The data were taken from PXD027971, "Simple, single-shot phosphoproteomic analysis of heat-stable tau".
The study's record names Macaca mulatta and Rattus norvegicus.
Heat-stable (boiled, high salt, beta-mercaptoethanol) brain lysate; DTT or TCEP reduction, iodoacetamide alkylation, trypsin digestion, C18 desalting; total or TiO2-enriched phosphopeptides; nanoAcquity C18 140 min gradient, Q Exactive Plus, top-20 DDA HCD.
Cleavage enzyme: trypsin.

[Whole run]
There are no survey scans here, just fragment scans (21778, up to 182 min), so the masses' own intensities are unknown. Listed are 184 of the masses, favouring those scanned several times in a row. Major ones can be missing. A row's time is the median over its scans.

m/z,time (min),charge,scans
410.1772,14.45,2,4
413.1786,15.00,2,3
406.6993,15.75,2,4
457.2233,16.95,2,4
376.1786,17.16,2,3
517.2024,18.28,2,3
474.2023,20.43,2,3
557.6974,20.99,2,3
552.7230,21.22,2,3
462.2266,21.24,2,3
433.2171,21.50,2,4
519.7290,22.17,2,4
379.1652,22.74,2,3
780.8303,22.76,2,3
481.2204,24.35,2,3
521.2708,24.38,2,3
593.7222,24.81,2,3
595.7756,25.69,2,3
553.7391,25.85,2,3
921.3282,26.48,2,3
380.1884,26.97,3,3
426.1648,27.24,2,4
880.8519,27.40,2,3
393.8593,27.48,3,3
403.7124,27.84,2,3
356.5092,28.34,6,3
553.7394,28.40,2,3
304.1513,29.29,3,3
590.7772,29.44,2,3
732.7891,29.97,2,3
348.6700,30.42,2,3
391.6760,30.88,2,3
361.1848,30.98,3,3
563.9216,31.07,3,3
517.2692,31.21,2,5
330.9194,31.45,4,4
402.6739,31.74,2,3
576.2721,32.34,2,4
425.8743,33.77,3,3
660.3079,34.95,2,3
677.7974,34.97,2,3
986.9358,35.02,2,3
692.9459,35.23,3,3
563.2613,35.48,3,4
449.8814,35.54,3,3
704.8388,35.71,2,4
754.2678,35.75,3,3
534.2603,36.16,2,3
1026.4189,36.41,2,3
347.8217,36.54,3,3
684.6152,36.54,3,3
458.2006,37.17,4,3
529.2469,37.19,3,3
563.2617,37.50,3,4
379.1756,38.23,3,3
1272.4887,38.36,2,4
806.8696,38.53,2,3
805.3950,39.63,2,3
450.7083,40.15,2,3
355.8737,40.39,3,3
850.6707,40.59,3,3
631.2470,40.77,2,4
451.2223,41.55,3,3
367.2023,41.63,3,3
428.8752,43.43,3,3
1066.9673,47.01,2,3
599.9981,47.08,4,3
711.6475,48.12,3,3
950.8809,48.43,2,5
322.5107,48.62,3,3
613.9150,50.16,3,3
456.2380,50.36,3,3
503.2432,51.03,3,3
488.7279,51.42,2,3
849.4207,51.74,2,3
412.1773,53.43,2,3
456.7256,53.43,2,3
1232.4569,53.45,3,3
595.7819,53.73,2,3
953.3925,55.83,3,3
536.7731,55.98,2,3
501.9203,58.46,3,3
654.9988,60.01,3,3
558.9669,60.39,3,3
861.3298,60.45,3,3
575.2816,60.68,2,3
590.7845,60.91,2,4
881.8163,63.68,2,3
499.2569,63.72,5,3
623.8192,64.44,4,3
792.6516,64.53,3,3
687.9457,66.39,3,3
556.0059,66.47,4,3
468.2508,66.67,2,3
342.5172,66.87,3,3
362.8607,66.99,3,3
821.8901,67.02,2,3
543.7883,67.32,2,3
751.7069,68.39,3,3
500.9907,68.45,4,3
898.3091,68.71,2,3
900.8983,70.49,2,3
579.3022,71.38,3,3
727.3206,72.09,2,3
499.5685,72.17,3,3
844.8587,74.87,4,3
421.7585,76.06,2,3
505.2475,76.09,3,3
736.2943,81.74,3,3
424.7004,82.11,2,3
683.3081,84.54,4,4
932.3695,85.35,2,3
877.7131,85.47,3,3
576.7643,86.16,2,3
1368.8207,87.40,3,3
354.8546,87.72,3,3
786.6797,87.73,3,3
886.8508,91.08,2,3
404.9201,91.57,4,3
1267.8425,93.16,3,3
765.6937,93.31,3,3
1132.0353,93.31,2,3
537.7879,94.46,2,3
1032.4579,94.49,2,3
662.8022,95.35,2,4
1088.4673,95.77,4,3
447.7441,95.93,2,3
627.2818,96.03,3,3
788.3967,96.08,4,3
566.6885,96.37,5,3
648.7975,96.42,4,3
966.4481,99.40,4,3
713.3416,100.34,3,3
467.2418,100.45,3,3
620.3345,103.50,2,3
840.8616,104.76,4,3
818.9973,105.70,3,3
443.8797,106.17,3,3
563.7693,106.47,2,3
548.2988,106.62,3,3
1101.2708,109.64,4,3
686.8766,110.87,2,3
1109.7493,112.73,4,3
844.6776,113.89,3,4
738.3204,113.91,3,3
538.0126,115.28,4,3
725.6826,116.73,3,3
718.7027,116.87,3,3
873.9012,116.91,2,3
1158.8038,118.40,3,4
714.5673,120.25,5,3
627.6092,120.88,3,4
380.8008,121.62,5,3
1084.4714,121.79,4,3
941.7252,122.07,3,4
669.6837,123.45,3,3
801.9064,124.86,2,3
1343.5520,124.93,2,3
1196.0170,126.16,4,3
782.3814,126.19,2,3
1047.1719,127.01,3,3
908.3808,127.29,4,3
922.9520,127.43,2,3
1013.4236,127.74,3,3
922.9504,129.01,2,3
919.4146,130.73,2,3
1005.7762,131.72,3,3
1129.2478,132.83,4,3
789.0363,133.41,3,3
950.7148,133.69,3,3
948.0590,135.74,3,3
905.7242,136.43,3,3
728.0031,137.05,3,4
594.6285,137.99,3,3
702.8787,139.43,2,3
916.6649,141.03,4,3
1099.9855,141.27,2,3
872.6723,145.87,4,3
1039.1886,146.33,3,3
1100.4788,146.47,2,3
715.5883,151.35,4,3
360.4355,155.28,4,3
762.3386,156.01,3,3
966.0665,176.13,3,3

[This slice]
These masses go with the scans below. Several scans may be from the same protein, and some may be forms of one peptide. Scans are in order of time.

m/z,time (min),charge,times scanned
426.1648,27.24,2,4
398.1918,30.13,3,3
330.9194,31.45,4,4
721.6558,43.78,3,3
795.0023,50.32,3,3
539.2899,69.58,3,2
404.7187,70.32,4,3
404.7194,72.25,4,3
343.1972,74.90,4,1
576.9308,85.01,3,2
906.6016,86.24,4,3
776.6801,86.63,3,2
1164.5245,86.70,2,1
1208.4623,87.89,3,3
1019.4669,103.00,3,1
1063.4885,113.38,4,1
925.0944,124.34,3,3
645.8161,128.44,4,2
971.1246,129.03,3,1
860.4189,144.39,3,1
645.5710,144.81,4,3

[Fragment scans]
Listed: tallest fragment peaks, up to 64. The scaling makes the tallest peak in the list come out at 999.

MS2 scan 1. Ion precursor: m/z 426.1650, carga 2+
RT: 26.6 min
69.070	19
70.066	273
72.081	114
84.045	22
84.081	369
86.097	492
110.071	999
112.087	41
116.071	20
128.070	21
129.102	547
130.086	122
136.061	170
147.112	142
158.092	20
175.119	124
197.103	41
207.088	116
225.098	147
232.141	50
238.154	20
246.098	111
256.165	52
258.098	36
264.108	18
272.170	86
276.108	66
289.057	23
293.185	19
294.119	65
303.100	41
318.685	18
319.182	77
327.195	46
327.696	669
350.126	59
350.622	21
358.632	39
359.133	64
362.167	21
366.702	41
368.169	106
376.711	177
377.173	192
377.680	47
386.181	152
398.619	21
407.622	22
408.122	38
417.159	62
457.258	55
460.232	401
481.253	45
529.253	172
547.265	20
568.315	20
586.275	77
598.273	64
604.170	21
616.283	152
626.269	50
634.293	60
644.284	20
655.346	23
Peak labels:
70.066	Imm-P
110.071	Imm-H
112.087	Imm-R-NH3
158.092	y1-NH3
175.119	y1
197.103	a2
207.088	b2-H2O
225.098	b2
232.141	y2
294.119	b3-H3PO4
377.173	precursor-H3PO4^2+
417.159	precursor-H2O^2+
460.232	y4
529.253	y5-H3PO4
616.283	y6-H3PO4
Candidate: HSS[Phospho]PMGR - 95%

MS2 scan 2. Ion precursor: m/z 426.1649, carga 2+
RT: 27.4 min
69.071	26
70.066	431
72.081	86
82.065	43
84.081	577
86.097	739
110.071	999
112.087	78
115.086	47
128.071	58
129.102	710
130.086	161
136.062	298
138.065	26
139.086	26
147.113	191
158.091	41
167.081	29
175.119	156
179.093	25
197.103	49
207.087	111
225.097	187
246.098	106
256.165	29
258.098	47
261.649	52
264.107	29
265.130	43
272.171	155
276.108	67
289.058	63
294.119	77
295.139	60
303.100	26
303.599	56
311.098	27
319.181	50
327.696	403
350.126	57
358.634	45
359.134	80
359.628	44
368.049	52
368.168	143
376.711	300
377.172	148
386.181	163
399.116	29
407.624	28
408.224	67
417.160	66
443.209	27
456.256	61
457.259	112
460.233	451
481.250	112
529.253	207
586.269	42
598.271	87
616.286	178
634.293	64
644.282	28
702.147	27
Same precursor as scan 1. Shared peaks include that scan's b2, y1 and y4.
Peak labels:
70.066	Imm-P
110.071	Imm-H
112.087	Imm-R-NH3
158.091	y1-NH3
175.119	y1
197.103	a2
207.087	b2-H2O
225.097	b2
265.130	y5-H3PO4^2+
294.119	b3-H3PO4
377.172	precursor-H3PO4^2+
417.160	precursor-H2O^2+
443.209	y4-NH3
460.233	y4
529.253	y5-H3PO4
616.286	y6-H3PO4
Candidate: HSS[Phospho]PMGR - 99%

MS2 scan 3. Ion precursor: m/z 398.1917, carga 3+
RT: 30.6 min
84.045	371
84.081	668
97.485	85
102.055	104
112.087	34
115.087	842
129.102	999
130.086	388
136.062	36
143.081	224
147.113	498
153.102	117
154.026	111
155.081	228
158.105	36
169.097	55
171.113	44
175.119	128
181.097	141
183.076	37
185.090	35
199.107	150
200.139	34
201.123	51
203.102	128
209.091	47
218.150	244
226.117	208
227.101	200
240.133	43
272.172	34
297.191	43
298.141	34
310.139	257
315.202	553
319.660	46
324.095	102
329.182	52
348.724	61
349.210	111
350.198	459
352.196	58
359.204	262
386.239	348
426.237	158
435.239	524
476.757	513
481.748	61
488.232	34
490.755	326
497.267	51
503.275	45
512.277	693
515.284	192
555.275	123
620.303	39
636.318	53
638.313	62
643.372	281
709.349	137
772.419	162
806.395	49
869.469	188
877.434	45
Peak labels:
84.045	Imm-E-H2O
84.081	Imm-K-NH3
102.055	Imm-E
115.087	a2
129.102	y1-H2O
130.086	y1-NH3
143.081	b2
147.113	y1
158.105	y3^2+
169.097	int. AP
199.107	int. PE-CO
200.139	y2-H2O
201.123	y2-NH3
209.091	int. PE-H2O
218.150	y2
226.117	b3-H3PO4
227.101	int. PE
240.133	int. APA
297.191	y3-H2O
298.141	int. EAP
315.202	y3
324.095	b3
329.182	int. KEA
386.239	y4
426.237	y8-H2O^2+
435.239	y8^2+
476.757	y9-H3PO4^2+
497.267	y5-H2O
512.277	y10-H3PO4^2+
515.284	y5
555.275	int. PEKEA
643.372	y6
709.349	b7-H3PO4
772.419	y7
869.469	y8
877.434	b9-H3PO4
Candidate: AAT[Phospho]PEKEAPAK - 99%

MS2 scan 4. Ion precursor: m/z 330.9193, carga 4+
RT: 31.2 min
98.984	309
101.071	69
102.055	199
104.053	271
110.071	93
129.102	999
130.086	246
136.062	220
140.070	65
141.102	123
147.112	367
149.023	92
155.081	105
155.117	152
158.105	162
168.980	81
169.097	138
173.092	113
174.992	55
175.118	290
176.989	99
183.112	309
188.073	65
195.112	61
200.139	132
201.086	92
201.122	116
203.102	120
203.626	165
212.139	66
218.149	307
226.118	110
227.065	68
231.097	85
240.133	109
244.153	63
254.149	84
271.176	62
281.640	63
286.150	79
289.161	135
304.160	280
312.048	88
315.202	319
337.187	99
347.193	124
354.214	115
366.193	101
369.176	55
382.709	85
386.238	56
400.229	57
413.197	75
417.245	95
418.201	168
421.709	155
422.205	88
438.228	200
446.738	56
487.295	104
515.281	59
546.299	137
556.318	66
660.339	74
Relative to scan 3, this peptide measures about 128.09 Da heavier. Shared peaks include that scan's y1, y2, y3, y3^2+, y4 and y5. Shifted by that mass: that scan's b2 to 271.176 (b3 here).
Peak labels:
102.055	Imm-E
129.102	y1-H2O
130.086	y1-NH3
147.112	y1
158.105	y3^2+
183.112	b2-NH3
200.139	b2
201.122	y2-NH3
218.149	y2
240.133	int. APA
254.149	b3-NH3
271.176	b3
315.202	y3
354.214	b4-H3PO4
369.176	int. EAPA
386.238	y4
515.281	y5
Candidate: KAAT[Phospho]PEKEAPAK - 99%

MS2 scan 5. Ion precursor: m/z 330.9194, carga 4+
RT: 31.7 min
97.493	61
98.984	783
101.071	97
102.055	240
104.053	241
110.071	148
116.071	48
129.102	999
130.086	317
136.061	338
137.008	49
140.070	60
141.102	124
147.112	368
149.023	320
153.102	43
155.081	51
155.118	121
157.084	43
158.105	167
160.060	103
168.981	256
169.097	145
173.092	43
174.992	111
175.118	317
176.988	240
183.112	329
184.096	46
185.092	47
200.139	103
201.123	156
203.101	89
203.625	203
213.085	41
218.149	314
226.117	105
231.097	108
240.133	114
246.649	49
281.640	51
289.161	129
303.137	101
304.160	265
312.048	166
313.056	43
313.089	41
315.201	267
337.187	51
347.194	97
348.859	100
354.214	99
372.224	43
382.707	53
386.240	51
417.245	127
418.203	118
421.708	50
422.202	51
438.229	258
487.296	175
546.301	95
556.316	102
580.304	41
Same precursor as scan 4. Recurring here: scan 4's b2, y1, y2, y3, y3^2+ and y4.
Peak labels:
102.055	Imm-E
129.102	y1-H2O
130.086	y1-NH3
147.112	y1
158.105	y3^2+
183.112	b2-NH3
200.139	b2
201.123	y2-NH3
218.149	y2
240.133	int. APA
315.201	y3
354.214	b4-H3PO4
386.240	y4
580.304	b6-H3PO4
Candidate: KAAT[Phospho]PEKEAPAK - 99%

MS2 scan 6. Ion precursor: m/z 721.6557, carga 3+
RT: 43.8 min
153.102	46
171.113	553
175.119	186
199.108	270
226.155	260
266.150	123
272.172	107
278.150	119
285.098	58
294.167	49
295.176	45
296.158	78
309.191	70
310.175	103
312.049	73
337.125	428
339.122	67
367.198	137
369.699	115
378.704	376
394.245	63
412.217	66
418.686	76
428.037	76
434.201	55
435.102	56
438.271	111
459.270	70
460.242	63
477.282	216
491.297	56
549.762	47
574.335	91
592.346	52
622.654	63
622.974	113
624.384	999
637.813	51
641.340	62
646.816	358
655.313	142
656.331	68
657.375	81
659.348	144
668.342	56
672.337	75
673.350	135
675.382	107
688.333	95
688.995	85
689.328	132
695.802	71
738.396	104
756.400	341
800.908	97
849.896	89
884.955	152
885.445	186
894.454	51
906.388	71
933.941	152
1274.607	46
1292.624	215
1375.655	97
Peak labels:
171.113	a2
175.119	y1
199.108	b2
226.155	int. PK
266.150	int. PPA
278.150	b3-H2O
296.158	b3
367.198	b4
369.699	y7-H2O^2+
378.704	y7^2+
394.245	int. PAPK
434.201	y4
491.297	int. PPAPK
549.762	y11-H3PO4^2+
574.335	b6-H2O
592.346	b6
641.340	y6-H2O
646.816	y13-H3PO4^2+
659.348	y6
675.382	b7-H3PO4
688.995	precursor-H3PO4^3+
689.328	precursor-H3PO4^3+ 13C
695.802	y13^2+
738.396	y7-H2O
756.400	y7
849.896	y16-H3PO4^2+
885.445	y8
933.941	y18-H3PO4^2+
1292.624	y13-H3PO4
Candidate: TPPAPKT[Phospho]PPS[Phospho]SGEPPKSGDR - 60%; alternatively TPPAPKT[Phospho]PPSS[Phospho]GEPPKSGDR - 35%
These differ only in where the modification sits.

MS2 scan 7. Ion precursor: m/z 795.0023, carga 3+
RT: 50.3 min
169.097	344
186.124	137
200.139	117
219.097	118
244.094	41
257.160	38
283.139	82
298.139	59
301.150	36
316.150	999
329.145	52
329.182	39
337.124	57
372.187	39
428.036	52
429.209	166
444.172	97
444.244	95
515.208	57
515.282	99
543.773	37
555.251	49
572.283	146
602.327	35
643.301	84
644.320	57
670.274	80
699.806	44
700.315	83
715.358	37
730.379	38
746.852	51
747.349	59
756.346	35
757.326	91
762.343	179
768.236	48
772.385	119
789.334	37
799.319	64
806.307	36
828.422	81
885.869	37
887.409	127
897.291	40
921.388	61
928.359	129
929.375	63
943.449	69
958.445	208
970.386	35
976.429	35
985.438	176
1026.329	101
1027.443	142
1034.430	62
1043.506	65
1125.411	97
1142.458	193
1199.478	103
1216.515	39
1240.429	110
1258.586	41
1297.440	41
Peak labels:
169.097	b2-NH3
186.124	b2
200.139	int. KA
219.097	y2
244.094	int. AGD
257.160	b3
298.139	y3-H2O
301.150	int. DGK
316.150	y3
329.145	int. GAEA
329.182	int. EAK
372.187	int. DGKA
429.209	b5
444.244	y4
515.282	y5
543.773	y11^2+
555.251	b7-H3PO4
572.283	y12^2+
644.320	y6
670.274	b8-H3PO4
699.806	b15-H3PO4^2+
715.358	y7
757.326	b16-H3PO4^2+
762.343	precursor-H3PO4^3+
772.385	y8
789.334	precursor-NH3^3+
799.319	b9-H3PO4
806.307	b16^2+
885.869	b19-H3PO4^2+
887.409	y9
897.291	b9
921.388	b20-H3PO4^2+
928.359	b10-H3PO4
958.445	y10
970.386	b20^2+
985.438	b21-H3PO4^2+
1026.329	b10
1027.443	b11-H3PO4
1034.430	b21^2+
1125.411	b11
1142.458	b12-H3PO4
1199.478	b13-H3PO4
1240.429	b12
1258.586	y13
1297.440	b13
Candidate: KGAGDGS[Phospho]DEEVDGKADGAEAKPAE - 99%

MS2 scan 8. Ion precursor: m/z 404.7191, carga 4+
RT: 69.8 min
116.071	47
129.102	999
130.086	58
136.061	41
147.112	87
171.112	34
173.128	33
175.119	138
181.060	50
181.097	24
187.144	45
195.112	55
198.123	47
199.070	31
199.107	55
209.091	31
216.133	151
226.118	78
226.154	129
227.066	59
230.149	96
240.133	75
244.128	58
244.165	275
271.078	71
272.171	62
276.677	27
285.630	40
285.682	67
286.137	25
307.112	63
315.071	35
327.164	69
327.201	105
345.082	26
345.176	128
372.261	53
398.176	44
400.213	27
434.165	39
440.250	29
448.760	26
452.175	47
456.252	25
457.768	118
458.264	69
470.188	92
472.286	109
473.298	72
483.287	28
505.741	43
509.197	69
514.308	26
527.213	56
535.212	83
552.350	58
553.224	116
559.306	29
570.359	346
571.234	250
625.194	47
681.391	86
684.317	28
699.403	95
Peak labels:
129.102	y1-H2O
130.086	y1-NH3
147.112	y1
226.154	y2-H2O
227.066	b2-H2O
244.165	y2
276.677	y5-H2O^2+
285.682	y5^2+
327.164	int. DKT-H2O
327.201	int. PTK
345.176	int. DKT
372.261	y3
400.213	precursor-H2O^4+
448.760	y8-H2O^2+
457.768	y8^2+
470.188	b4-H2O
514.308	y9^2+
552.350	y5-H2O
570.359	y5
571.234	b5-H2O
681.391	y6-H2O
684.317	b6-H2O
699.403	y6
Candidate: EDDKTLSKEPTKPK - 99%

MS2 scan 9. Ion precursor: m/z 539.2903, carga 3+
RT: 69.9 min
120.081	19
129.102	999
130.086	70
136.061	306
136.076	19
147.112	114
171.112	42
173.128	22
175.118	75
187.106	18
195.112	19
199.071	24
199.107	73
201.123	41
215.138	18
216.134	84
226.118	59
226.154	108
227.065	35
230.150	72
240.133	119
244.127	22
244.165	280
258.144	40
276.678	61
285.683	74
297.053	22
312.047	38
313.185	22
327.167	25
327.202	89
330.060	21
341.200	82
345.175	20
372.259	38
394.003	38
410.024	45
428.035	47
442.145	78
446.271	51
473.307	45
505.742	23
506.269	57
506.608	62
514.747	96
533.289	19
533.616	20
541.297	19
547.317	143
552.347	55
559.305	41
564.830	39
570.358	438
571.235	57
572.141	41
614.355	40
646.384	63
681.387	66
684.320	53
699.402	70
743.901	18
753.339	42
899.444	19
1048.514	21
The same neutral mass as scan 8, at another charge and at about the same time. Recurring here: scan 8's y1, y2, y3, y5, y5^2+ and y6.
Peak labels:
129.102	y1-H2O
130.086	y1-NH3
147.112	y1
226.154	y2-H2O
227.065	b2-H2O
244.165	y2
276.678	y5-H2O^2+
285.683	y5^2+
327.167	int. DKT-H2O
327.202	int. PTK
341.200	y6-H2O^2+
345.175	int. DKT
372.259	y3
473.307	y4
514.747	b9-H2O^2+
533.289	precursor-H2O^3+
533.616	precursor-NH3^3+
552.347	y5-H2O
564.830	y10^2+
570.358	y5
571.235	b5-H2O
681.387	y6-H2O
684.320	b6-H2O
699.402	y6
743.901	y13^2+
899.444	b8-H2O
Candidate: EDDKTLSKEPTKPK - 99%

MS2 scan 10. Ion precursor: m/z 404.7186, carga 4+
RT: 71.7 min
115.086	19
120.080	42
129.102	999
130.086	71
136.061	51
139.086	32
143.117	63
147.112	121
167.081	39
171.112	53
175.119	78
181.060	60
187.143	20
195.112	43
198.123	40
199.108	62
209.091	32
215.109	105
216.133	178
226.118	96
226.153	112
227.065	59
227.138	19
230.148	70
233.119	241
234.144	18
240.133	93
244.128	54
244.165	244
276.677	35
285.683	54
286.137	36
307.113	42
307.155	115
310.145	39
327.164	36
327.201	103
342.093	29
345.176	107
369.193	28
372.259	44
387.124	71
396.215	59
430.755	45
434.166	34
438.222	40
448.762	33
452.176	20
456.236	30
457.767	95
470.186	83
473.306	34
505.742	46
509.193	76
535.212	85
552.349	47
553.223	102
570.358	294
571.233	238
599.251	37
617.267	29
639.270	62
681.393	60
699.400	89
The same precursor as scan 8, but 2 min later. The peaks in common include that scan's y1, y2, y3, y5, y5^2+, y6 and y8^2+.
Peak labels:
129.102	y1-H2O
130.086	y1-NH3
147.112	y1
226.153	y2-H2O
227.065	b2-H2O
227.138	y2-NH3
244.165	y2
276.677	y5-H2O^2+
285.683	y5^2+
327.164	int. DKT-H2O
327.201	int. PTK
342.093	b3-H2O
345.176	int. DKT
372.259	y3
448.762	y8-H2O^2+
457.767	y8^2+
470.186	b4-H2O
473.306	y4
552.349	y5-H2O
570.358	y5
571.233	b5-H2O
681.393	y6-H2O
699.400	y6
Candidate: EDDKTLSKEPTKPK - 99%

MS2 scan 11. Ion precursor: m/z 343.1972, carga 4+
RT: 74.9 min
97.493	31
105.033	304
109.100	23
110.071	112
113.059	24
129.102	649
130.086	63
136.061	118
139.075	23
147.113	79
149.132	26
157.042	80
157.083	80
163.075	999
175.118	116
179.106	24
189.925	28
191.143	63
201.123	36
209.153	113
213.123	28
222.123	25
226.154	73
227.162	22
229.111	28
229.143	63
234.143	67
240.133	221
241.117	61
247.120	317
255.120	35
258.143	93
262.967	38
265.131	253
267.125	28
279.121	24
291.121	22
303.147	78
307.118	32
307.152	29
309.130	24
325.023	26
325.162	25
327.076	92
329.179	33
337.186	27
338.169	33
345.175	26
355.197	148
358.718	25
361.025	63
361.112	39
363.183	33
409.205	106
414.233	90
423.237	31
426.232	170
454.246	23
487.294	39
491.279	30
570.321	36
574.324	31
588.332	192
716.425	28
Peak labels:
129.102	y1-H2O
130.086	y1-NH3
147.113	y1
234.143	y2
240.133	b2-H2O
241.117	b2-NH3
258.143	b2
337.186	b3-H2O
338.169	b3-NH3
345.175	y3-H2O
355.197	b3
358.718	y6^2+
363.183	y3
409.205	b4-NH3
414.233	y7-H2O^2+
423.237	y7^2+
426.232	b4
491.279	y4
570.321	y5-H2O
588.332	y5
716.425	y6
Candidate: KEPAVEKPKESK - 99%

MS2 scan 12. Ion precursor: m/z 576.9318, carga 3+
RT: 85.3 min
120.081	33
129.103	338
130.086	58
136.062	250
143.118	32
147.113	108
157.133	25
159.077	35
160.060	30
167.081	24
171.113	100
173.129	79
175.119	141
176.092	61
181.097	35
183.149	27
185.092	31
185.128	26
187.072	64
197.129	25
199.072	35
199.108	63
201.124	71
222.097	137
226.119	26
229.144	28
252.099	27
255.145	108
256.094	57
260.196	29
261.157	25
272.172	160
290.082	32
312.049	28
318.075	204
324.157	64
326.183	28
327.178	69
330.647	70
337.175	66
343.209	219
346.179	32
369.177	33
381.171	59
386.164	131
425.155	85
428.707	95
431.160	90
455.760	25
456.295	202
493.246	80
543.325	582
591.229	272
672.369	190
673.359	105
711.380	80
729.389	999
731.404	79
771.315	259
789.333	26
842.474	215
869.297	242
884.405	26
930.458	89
Peak labels:
143.118	int. LG-CO
157.133	int. LA-CO
159.077	int. GE-CO
171.113	int. LG
173.129	int. SL-CO
175.119	y1
181.097	int. PT-H2O
185.128	int. LA
187.072	int. GE
199.108	int. PT
201.124	int. SL
255.145	y2-NH3
272.172	y2
326.183	y3-NH3
327.178	b3-H3PO4
343.209	y3
425.155	b3
456.295	y4
543.325	y5
591.229	b5-H3PO4
672.369	y6
711.380	y7-H2O
729.389	y7
789.333	b7-H3PO4
842.474	y8
869.297	b7-H2O
Candidate: TRS[Phospho]PS[Phospho]PTLGESLAPR - 80%; alternatively T[Phospho]RSPS[Phospho]PTLGESLAPR - 15%
These differ only in where the modification sits.

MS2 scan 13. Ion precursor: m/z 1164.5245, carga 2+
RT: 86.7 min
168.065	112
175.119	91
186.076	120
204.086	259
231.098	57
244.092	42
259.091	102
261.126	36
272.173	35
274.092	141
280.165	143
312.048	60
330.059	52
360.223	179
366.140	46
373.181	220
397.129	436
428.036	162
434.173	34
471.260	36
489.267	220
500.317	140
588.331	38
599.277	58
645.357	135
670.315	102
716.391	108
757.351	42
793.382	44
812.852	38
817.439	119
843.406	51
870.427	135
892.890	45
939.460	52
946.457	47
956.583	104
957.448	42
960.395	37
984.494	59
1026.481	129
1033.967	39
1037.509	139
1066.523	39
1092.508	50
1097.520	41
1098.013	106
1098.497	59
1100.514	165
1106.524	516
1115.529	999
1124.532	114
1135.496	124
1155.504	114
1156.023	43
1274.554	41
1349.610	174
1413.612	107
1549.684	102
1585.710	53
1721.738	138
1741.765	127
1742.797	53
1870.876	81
Peak labels:
231.098	int. ET
244.092	int. EN
259.091	int. EE
360.223	y3
373.181	b3
471.260	y4-H2O
489.267	y4
588.331	y5
599.277	b5
645.357	y6
670.315	b6
716.391	y7
757.351	b7
817.439	y8
870.427	b8
939.460	b9-H2O
957.448	b9
1026.481	b10-H3PO4
1115.529	precursor-H3PO4^2+
1155.504	precursor-H2O^2+
1413.612	b13-H3PO4
1585.710	b15-H3PO4
1741.765	b17-H3PO4
Candidate: SERPEASLSS[Phospho]EEETAGVENVK - 80%; alternatively SERPEASLS[Phospho]SEEETAGVENVK - 10%
These differ only in where the modification sits.

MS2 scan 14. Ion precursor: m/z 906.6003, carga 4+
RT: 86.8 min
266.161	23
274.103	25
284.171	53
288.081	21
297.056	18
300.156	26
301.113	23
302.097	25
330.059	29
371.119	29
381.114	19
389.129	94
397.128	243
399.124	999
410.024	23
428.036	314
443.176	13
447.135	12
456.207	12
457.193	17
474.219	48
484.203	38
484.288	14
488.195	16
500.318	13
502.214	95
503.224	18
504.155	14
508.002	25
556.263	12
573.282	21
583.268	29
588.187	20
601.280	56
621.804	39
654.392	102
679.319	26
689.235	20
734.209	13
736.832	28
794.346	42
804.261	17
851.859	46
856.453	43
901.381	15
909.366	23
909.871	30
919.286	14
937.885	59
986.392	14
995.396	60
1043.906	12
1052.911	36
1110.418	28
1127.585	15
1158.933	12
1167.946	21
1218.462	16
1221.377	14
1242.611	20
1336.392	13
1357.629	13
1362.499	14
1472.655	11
Peak labels:
266.161	y2-H2O
274.103	b3
284.171	y2
288.081	int. DGD
300.156	int. ADL
301.113	int. GGGE
302.097	int. DAD
371.119	b4-H2O
389.129	b4
447.135	int. DTDD
474.219	a5
484.203	b5-H2O
484.288	y4
502.214	b5
583.268	b6-H2O
601.280	b6
621.804	y11^2+
654.392	y6
679.319	y12^2+
736.832	y13^2+
794.346	y14^2+
851.859	y15^2+
856.453	y8
901.381	b10
909.366	y16^2+
909.871	y16^2+ 13C
937.885	y17^2+
986.392	y18-H2O^2+
995.396	y18^2+
1043.906	y19-H2O^2+
1052.911	y19^2+
1110.418	y20^2+
1127.585	y10
1158.933	y21-H2O^2+
1167.946	y21^2+
1218.462	y22^2+
1242.611	y11
1357.629	y12
1472.655	y13
Candidate: SDADLVGGGEDGDTDDDDGDDDDDDRDSDGLSIHK - 99%

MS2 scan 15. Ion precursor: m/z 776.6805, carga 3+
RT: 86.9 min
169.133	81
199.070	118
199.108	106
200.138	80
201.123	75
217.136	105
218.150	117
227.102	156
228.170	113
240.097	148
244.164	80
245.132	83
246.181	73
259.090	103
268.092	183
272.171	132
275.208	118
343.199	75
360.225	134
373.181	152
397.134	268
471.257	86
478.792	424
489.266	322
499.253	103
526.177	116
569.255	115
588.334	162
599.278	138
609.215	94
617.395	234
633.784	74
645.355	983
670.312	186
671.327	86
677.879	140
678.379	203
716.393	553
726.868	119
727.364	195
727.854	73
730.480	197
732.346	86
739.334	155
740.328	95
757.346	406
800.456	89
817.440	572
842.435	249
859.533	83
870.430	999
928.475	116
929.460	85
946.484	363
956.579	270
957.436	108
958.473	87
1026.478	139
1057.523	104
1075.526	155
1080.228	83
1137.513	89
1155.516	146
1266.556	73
Peak labels:
199.070	b2-H2O
199.108	int. PE-CO
201.123	int. SL
227.102	int. PE
228.170	y2-H2O
246.181	y2
259.090	int. EE
343.199	y3-NH3
360.225	y3
373.181	b3
471.257	y4-H2O
489.266	y4
588.334	y5
599.278	b5
645.355	y6
670.312	b6
716.393	y7
739.334	b7-H2O
757.346	b7
817.440	y8
842.435	a8
870.430	b8
928.475	y9-H2O
929.460	y9-NH3
946.484	y9
1026.478	b10-H3PO4
1057.523	y10-H2O
1075.526	y10
1155.516	b11-H3PO4
Candidate: SERPEASLS[Phospho]SEEETAGVENVK - 55%; alternatively SERPEASLSS[Phospho]EEETAGVENVK - 40%
These differ only in where the modification sits.

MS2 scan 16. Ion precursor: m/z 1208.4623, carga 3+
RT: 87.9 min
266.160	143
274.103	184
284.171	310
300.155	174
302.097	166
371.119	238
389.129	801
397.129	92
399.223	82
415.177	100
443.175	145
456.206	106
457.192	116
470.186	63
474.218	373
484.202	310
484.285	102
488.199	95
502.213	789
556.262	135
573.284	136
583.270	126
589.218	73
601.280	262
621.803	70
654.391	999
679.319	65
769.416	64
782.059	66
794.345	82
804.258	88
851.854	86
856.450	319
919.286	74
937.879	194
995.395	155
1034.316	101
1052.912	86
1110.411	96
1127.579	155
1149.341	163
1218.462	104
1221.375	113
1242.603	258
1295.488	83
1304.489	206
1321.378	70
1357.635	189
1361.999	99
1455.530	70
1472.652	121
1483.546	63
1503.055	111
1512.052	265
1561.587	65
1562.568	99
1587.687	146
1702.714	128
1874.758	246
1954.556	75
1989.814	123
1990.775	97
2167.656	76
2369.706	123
Same neutral mass as scan 14, in a different charge state. Recurring here: scan 14's y13, y14^2+, y15^2+, y17^2+, y18^2+, y19^2+, y20^2+ and y22^2+.
Peak labels:
266.160	y2-H2O
274.103	b3
284.171	y2
300.155	int. ADL
302.097	int. DAD
371.119	b4-H2O
389.129	b4
399.223	int. ADLV
474.218	a5
484.202	b5-H2O
484.285	y4
502.213	b5
573.284	a6
583.270	b6-H2O
601.280	b6
621.803	y11^2+
654.391	y6
679.319	y12^2+
769.416	y7
794.345	y14^2+
851.854	y15^2+
856.450	y8
937.879	y17^2+
995.395	y18^2+
1052.912	y19^2+
1110.411	y20^2+
1127.579	y10
1218.462	y22^2+
1242.603	y11
1295.488	y24-H2O^2+
1304.489	y24^2+
1357.635	y12
1361.999	y25^2+
1472.652	y13
1483.546	y28^2+
1503.055	y29-H2O^2+
1512.052	y29^2+
1561.587	y30^2+
1587.687	y14
1702.714	y15
1874.758	y17
Candidate: SDADLVGGGEDGDTDDDDGDDDDDDRDSDGLSIHK - 99%

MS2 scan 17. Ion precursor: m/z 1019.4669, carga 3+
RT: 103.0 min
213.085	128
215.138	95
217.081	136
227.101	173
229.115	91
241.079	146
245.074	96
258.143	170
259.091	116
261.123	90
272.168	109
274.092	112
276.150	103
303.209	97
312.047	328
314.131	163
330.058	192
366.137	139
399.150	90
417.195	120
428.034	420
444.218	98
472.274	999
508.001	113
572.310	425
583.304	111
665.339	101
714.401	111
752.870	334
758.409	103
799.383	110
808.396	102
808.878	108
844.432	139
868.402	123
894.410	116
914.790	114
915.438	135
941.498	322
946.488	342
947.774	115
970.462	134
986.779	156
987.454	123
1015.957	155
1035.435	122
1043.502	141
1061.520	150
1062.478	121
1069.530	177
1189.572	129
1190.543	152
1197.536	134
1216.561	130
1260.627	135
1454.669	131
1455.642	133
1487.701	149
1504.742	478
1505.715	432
Peak labels:
217.081	b2
303.209	y2
314.131	b3
444.218	int. QPFA
572.310	y5
583.304	int. PVKEE
752.870	y14^2+
758.409	y7
799.383	b7
808.396	y15-NH3^2+
868.402	b8-H3PO4
946.488	y9
986.779	precursor-H3PO4^3+
1043.502	y10-H2O
1061.520	y10
1189.572	y11
1197.536	b11-H3PO4
1260.627	y12
1454.669	b13-H3PO4
1455.642	b26^2+
1487.701	y14-NH3
1504.742	y14
Candidate: SEPVKEES[Phospho]SELEQPFAQDTSSVGPDRK - 55%; alternatively SEPVKEESS[Phospho]ELEQPFAQDTSSVGPDRK - 40%
These differ only in where the modification sits.

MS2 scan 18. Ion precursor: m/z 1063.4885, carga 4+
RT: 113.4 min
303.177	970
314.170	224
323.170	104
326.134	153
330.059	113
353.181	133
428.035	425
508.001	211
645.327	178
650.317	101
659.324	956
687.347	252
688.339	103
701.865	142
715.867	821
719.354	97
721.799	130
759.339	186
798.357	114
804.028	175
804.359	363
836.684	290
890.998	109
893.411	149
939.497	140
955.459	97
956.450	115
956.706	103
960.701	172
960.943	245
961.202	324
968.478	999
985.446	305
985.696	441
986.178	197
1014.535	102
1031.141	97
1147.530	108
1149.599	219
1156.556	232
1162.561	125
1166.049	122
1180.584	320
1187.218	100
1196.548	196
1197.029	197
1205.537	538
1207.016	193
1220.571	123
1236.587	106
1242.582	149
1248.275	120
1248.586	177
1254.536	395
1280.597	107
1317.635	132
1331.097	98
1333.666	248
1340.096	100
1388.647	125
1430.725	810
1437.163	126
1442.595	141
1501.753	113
Peak labels:
303.177	y2
314.170	b3
323.170	int. PPQ
353.181	int. APPS
650.317	int. PPQPTE
687.347	y6
759.339	y13^2+
836.684	y22^3+
968.478	y9
1205.537	y22-H3PO4^2+
1254.536	y22^2+
Candidate: LEAPPSPSLGSGLGTEHLPPQPTESSS[Phospho]PERS[Phospho]PPSPATDQR - 20%; alternatively LEAPPSPSLGSGLGTEHLPPQPTES[Phospho]SSPERS[Phospho]PPSPATDQR - 10%; alternatively LEAPPSPSLGSGLGTEHLPPQPT[Phospho]ESSSPERS[Phospho]PPSPATDQR - 5%; alternatively LEAPPSPSLGSGLGTEHLPPQPTESS[Phospho]SPERS[Phospho]PPSPATDQR - 5%
These differ only in where the modification sits.

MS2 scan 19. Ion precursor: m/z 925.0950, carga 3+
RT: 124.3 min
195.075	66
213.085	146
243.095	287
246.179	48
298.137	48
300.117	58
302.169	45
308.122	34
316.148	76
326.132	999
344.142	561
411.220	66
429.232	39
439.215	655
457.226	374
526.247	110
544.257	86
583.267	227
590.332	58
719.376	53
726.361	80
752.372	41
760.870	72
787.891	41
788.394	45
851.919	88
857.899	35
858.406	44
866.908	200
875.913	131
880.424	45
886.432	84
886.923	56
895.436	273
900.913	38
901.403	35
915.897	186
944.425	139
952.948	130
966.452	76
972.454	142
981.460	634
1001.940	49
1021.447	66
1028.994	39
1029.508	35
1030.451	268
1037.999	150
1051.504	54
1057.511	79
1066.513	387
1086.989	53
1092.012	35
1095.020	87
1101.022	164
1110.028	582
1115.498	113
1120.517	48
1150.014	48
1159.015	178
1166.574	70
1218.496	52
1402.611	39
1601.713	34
Peak labels:
243.095	b2
302.169	int. TLS
316.148	a3
326.132	b3-H2O
344.142	b3
429.232	a4
439.215	b4-H2O
457.226	b4
526.247	b5-H2O
544.257	b5
583.267	b6-H2O
590.332	y5
719.376	y6
752.372	y16-H3PO4^2+
787.891	y17-H3PO4^2+
788.394	y7-H3PO4
851.919	y19-H3PO4^2+
895.436	y20-H3PO4^2+
900.913	y19^2+
944.425	y20^2+
952.948	y21-H3PO4^2+
981.460	y22-H3PO4^2+
1001.940	y21^2+
1021.447	y22-H2O^2+
1030.451	b11
1037.999	y23-H3PO4^2+
1066.513	y24-H3PO4^2+
1086.989	y23^2+
1110.028	y25-H3PO4^2+
1115.498	y24^2+
1120.517	y11-H3PO4
1150.014	y25-H2O^2+
1159.015	y25^2+
1166.574	y26-H3PO4^2+
1218.496	y11
1402.611	y13
1601.713	y16
Candidate: [Acetyl]-AETLSGLGDSGAAGAAALSSASS[Phospho]ETGTRR - 65%; alternatively [Acetyl]-AETLSGLGDSGAAGAAALSSAS[Phospho]SETGTRR - 10%; alternatively [Acetyl]-AETLSGLGDSGAAGAAALS[Phospho]SASSETGTRR - 10%; alternatively [Acetyl]-AETLSGLGDSGAAGAAALSS[Phospho]ASSETGTRR - 10%
These differ only in where the modification sits.

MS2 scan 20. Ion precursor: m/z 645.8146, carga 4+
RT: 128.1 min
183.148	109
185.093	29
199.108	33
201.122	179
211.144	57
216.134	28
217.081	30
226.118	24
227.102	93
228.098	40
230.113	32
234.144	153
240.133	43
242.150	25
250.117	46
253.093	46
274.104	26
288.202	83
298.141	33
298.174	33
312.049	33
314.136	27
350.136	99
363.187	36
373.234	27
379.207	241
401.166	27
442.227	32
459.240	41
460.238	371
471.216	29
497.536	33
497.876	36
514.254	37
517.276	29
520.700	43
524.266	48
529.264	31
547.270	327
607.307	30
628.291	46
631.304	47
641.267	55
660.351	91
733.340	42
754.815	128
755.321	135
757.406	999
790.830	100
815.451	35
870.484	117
Peak labels:
183.148	int. LP-CO
185.093	int. SP
199.108	int. PE-CO
201.122	int. LS
211.144	int. LP
216.134	y2-H2O
217.081	int. ES
227.102	int. PE
228.098	b6^3+
230.113	int. QT
234.144	y2
242.150	int. IQ
253.093	b2
298.174	int. PLS
314.136	int. SPE
363.187	y3
379.207	y7^2+
401.166	int. SPES
442.227	y4-H2O
460.238	y4
471.216	int. NDIQ
520.700	b9^2+
524.266	int. PLSPE
529.264	y5-H2O
547.270	y5
641.267	b11^2+
660.351	y6
754.815	b14-H2O^2+
755.321	b14-H2O^2+ 13C
757.406	y7
790.830	b15-NH3^2+
870.484	y8
Candidate: HN[Deamidated]DGKEENDIQTGSALLPLSPESK - 80%; alternatively HNDGKEEN[Deamidated]DIQTGSALLPLSPESK - 5%
These differ only in where the modification sits.

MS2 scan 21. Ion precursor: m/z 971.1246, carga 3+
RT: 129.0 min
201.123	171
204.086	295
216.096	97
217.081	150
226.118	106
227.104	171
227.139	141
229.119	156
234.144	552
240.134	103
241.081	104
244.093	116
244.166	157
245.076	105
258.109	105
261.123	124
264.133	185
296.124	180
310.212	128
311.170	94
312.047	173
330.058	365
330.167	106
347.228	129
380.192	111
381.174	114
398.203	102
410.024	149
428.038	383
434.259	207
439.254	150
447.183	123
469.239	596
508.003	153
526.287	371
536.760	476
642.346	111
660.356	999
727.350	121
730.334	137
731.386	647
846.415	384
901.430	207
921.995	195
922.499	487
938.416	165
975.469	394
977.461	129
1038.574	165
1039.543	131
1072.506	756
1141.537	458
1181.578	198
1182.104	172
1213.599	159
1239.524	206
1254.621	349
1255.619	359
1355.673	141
Peak labels:
201.123	b2
216.096	int. GTG
217.081	int. ES
226.118	int. GAP
227.104	int. PE
234.144	y2
240.134	b3-H2O
245.076	int. ED
261.123	int. PY
310.212	int. PVI
330.167	int. IES
347.228	y3
398.203	b5-H2O
434.259	y4
439.254	int. PVIE
447.183	int. PYGE
469.239	b6-H2O
526.287	int. PVIES
536.760	y10^2+
642.346	y6-H2O
660.356	y6
731.386	y7
846.415	y8
901.430	y17-H3PO4^2+
975.469	y9
1072.506	y10
1141.537	y11-H3PO4
1239.524	y11
1254.621	b13-H2O
1255.619	b13-H2O 13C
1355.673	y13-H3PO4
Candidate: SLGTGAPVIESPYGETIS[Phospho]PEDAPESISK - 90%

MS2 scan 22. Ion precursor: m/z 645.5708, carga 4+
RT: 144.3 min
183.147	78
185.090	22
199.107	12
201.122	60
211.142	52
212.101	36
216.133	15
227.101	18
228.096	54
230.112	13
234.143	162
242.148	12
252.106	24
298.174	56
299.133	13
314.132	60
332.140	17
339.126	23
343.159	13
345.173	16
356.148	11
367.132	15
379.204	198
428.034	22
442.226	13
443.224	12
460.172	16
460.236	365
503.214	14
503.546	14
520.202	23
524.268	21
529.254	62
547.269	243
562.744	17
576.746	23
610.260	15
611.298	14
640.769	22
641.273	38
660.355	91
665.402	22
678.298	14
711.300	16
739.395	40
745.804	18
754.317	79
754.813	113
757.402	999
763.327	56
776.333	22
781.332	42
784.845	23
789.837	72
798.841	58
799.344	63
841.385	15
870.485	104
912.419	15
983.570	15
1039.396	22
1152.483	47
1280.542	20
Peak labels:
183.147	int. LP-CO
185.090	int. SP
199.107	int. PE-CO
201.122	int. LS
211.142	int. LP
212.101	int. QT-H2O
216.133	y2-H2O
227.101	int. PE
230.112	int. QT
234.143	y2
242.148	int. IQ
252.106	b2
298.174	int. PLS
314.132	int. SPE
332.140	b6-H2O^2+
343.159	int. NDI
345.173	y3-H2O
367.132	b3
379.204	y7^2+
442.226	y4-H2O
460.236	y4
520.202	b9^2+
524.268	int. PLSPE
529.254	y5-H2O
547.269	y5
576.746	b10^2+
611.298	y23^4+
640.769	b11^2+
660.355	y6
711.300	b13-NH3^2+
739.395	y7-H2O
754.317	b14-H2O^2+
754.813	b14-NH3^2+
757.402	y7
763.327	b14^2+
789.837	b15-H2O^2+
798.841	b15^2+
799.344	b15^2+ 13C
870.485	y8
983.570	y9
1039.396	b9
1152.483	b10
1280.542	b11
Candidate: HNDGKEENDIQTGSALLPLSPESK - 99%

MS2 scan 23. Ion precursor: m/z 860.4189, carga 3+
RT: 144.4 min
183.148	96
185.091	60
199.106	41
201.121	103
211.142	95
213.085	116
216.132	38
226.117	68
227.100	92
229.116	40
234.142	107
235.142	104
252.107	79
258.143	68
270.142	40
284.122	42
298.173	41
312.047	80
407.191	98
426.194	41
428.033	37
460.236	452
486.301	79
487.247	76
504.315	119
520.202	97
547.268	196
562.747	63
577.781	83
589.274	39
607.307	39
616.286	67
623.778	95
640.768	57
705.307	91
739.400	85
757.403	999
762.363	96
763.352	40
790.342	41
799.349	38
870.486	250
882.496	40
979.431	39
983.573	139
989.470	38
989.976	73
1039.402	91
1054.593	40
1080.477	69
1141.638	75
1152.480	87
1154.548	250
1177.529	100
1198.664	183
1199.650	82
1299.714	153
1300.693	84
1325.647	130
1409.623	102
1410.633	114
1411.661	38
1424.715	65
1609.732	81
Same neutral mass as scan 22, at another charge and at about the same time. The peaks in common include that scan's b10, b11^2+, y2, y4, y5, y7, y8 and y9.
Peak labels:
183.148	int. LP-CO
185.091	int. SP
199.106	int. PE-CO
201.121	int. LS
211.142	int. LP
216.132	y2-H2O
227.100	int. PE
229.116	int. DI
234.142	y2
252.107	b2
258.143	int. KE
298.173	int. PLS
460.236	y4
520.202	b9^2+
547.268	y5
640.768	b11^2+
739.400	y7-H2O
757.403	y7
870.486	y8
983.573	y9
1039.402	b9
1054.593	y10
1141.638	y11
1152.480	b10
1198.664	y12
1299.714	y13
Candidate: HNDGKEENDIQTGSALLPLSPESK - 90%

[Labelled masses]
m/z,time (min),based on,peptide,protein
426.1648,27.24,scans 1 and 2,HSS[Phospho]PMGR,CLIP2
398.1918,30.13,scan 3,AAT[Phospho]PEKEAPAK,NEFH
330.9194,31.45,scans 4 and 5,KAAT[Phospho]PEKEAPAK,NEFH
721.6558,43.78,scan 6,TPPAPKT[Phospho]PPS[Phospho]SGEPPKSGDR (site uncertain),MAPT
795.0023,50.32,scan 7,KGAGDGS[Phospho]DEEVDGKADGAEAKPAE,MYH9
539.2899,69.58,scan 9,EDDKTLSKEPTKPK,NEFH
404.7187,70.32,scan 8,EDDKTLSKEPTKPK,NEFH
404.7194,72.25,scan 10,EDDKTLSKEPTKPK,NEFH
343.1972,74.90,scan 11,KEPAVEKPKESK,NEFH
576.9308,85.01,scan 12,TRS[Phospho]PS[Phospho]PTLGESLAPR (site uncertain),PHLDB1
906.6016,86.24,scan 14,SDADLVGGGEDGDTDDDDGDDDDDDRDSDGLSIHK,PTPRZ1
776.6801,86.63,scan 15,SERPEASLS[Phospho]SEEETAGVENVK (site uncertain),PTPRN2
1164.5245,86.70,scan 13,SERPEASLSS[Phospho]EEETAGVENVK (site uncertain),PTPRN2
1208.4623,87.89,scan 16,SDADLVGGGEDGDTDDDDGDDDDDDRDSDGLSIHK,PTPRZ1
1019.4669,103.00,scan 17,SEPVKEES[Phospho]SELEQPFAQDTSSVGPDRK (site uncertain),Scaffold attachment factor B1 isoform 2 (H9FY80)
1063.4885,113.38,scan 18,LEAPPSPSLGSGLGTEHLPPQPTESSS[Phospho]PERS[Phospho]PPSPATDQR (only a guess),"CARMIL2, if the peptide is right"
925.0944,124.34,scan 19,[Acetyl]-AETLSGLGDSGAAGAAALSSASS[Phospho]ETGTRR (site uncertain),Scaffold attachment factor B1 isoform 2 (H9FY80)
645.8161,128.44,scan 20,HN[Deamidated]DGKEENDIQTGSALLPLSPESK (site uncertain),PTPRZ1
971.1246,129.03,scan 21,SLGTGAPVIESPYGETIS[Phospho]PEDAPESISK,CSTF2
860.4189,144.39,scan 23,HNDGKEENDIQTGSALLPLSPESK,PTPRZ1
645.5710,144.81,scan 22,HNDGKEENDIQTGSALLPLSPESK,PTPRZ1

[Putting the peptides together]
- Scans 3, 4, 5, 8, 9, 10 and 11: 4 peptides of Neurofilament heavy polypeptide (NEFH, A0A5F7ZGF5). These scans cover residues 873-884, 897-908 and 974-987 of its 1017 residues.
- Scans 14, 16, 20, 22 and 23: 2 peptides of Receptor-type tyrosine-protein phosphatase zeta (PTPRZ1, F7DJJ9). These scans cover residues 1411-1445 and 1519-1542 of its 2319 residues.
- Scans 17 and 19: 2 peptides of Scaffold attachment factor B1 isoform 2 (H9FY80). These scans cover residues 2-30 and 227-253 of its 916 residues.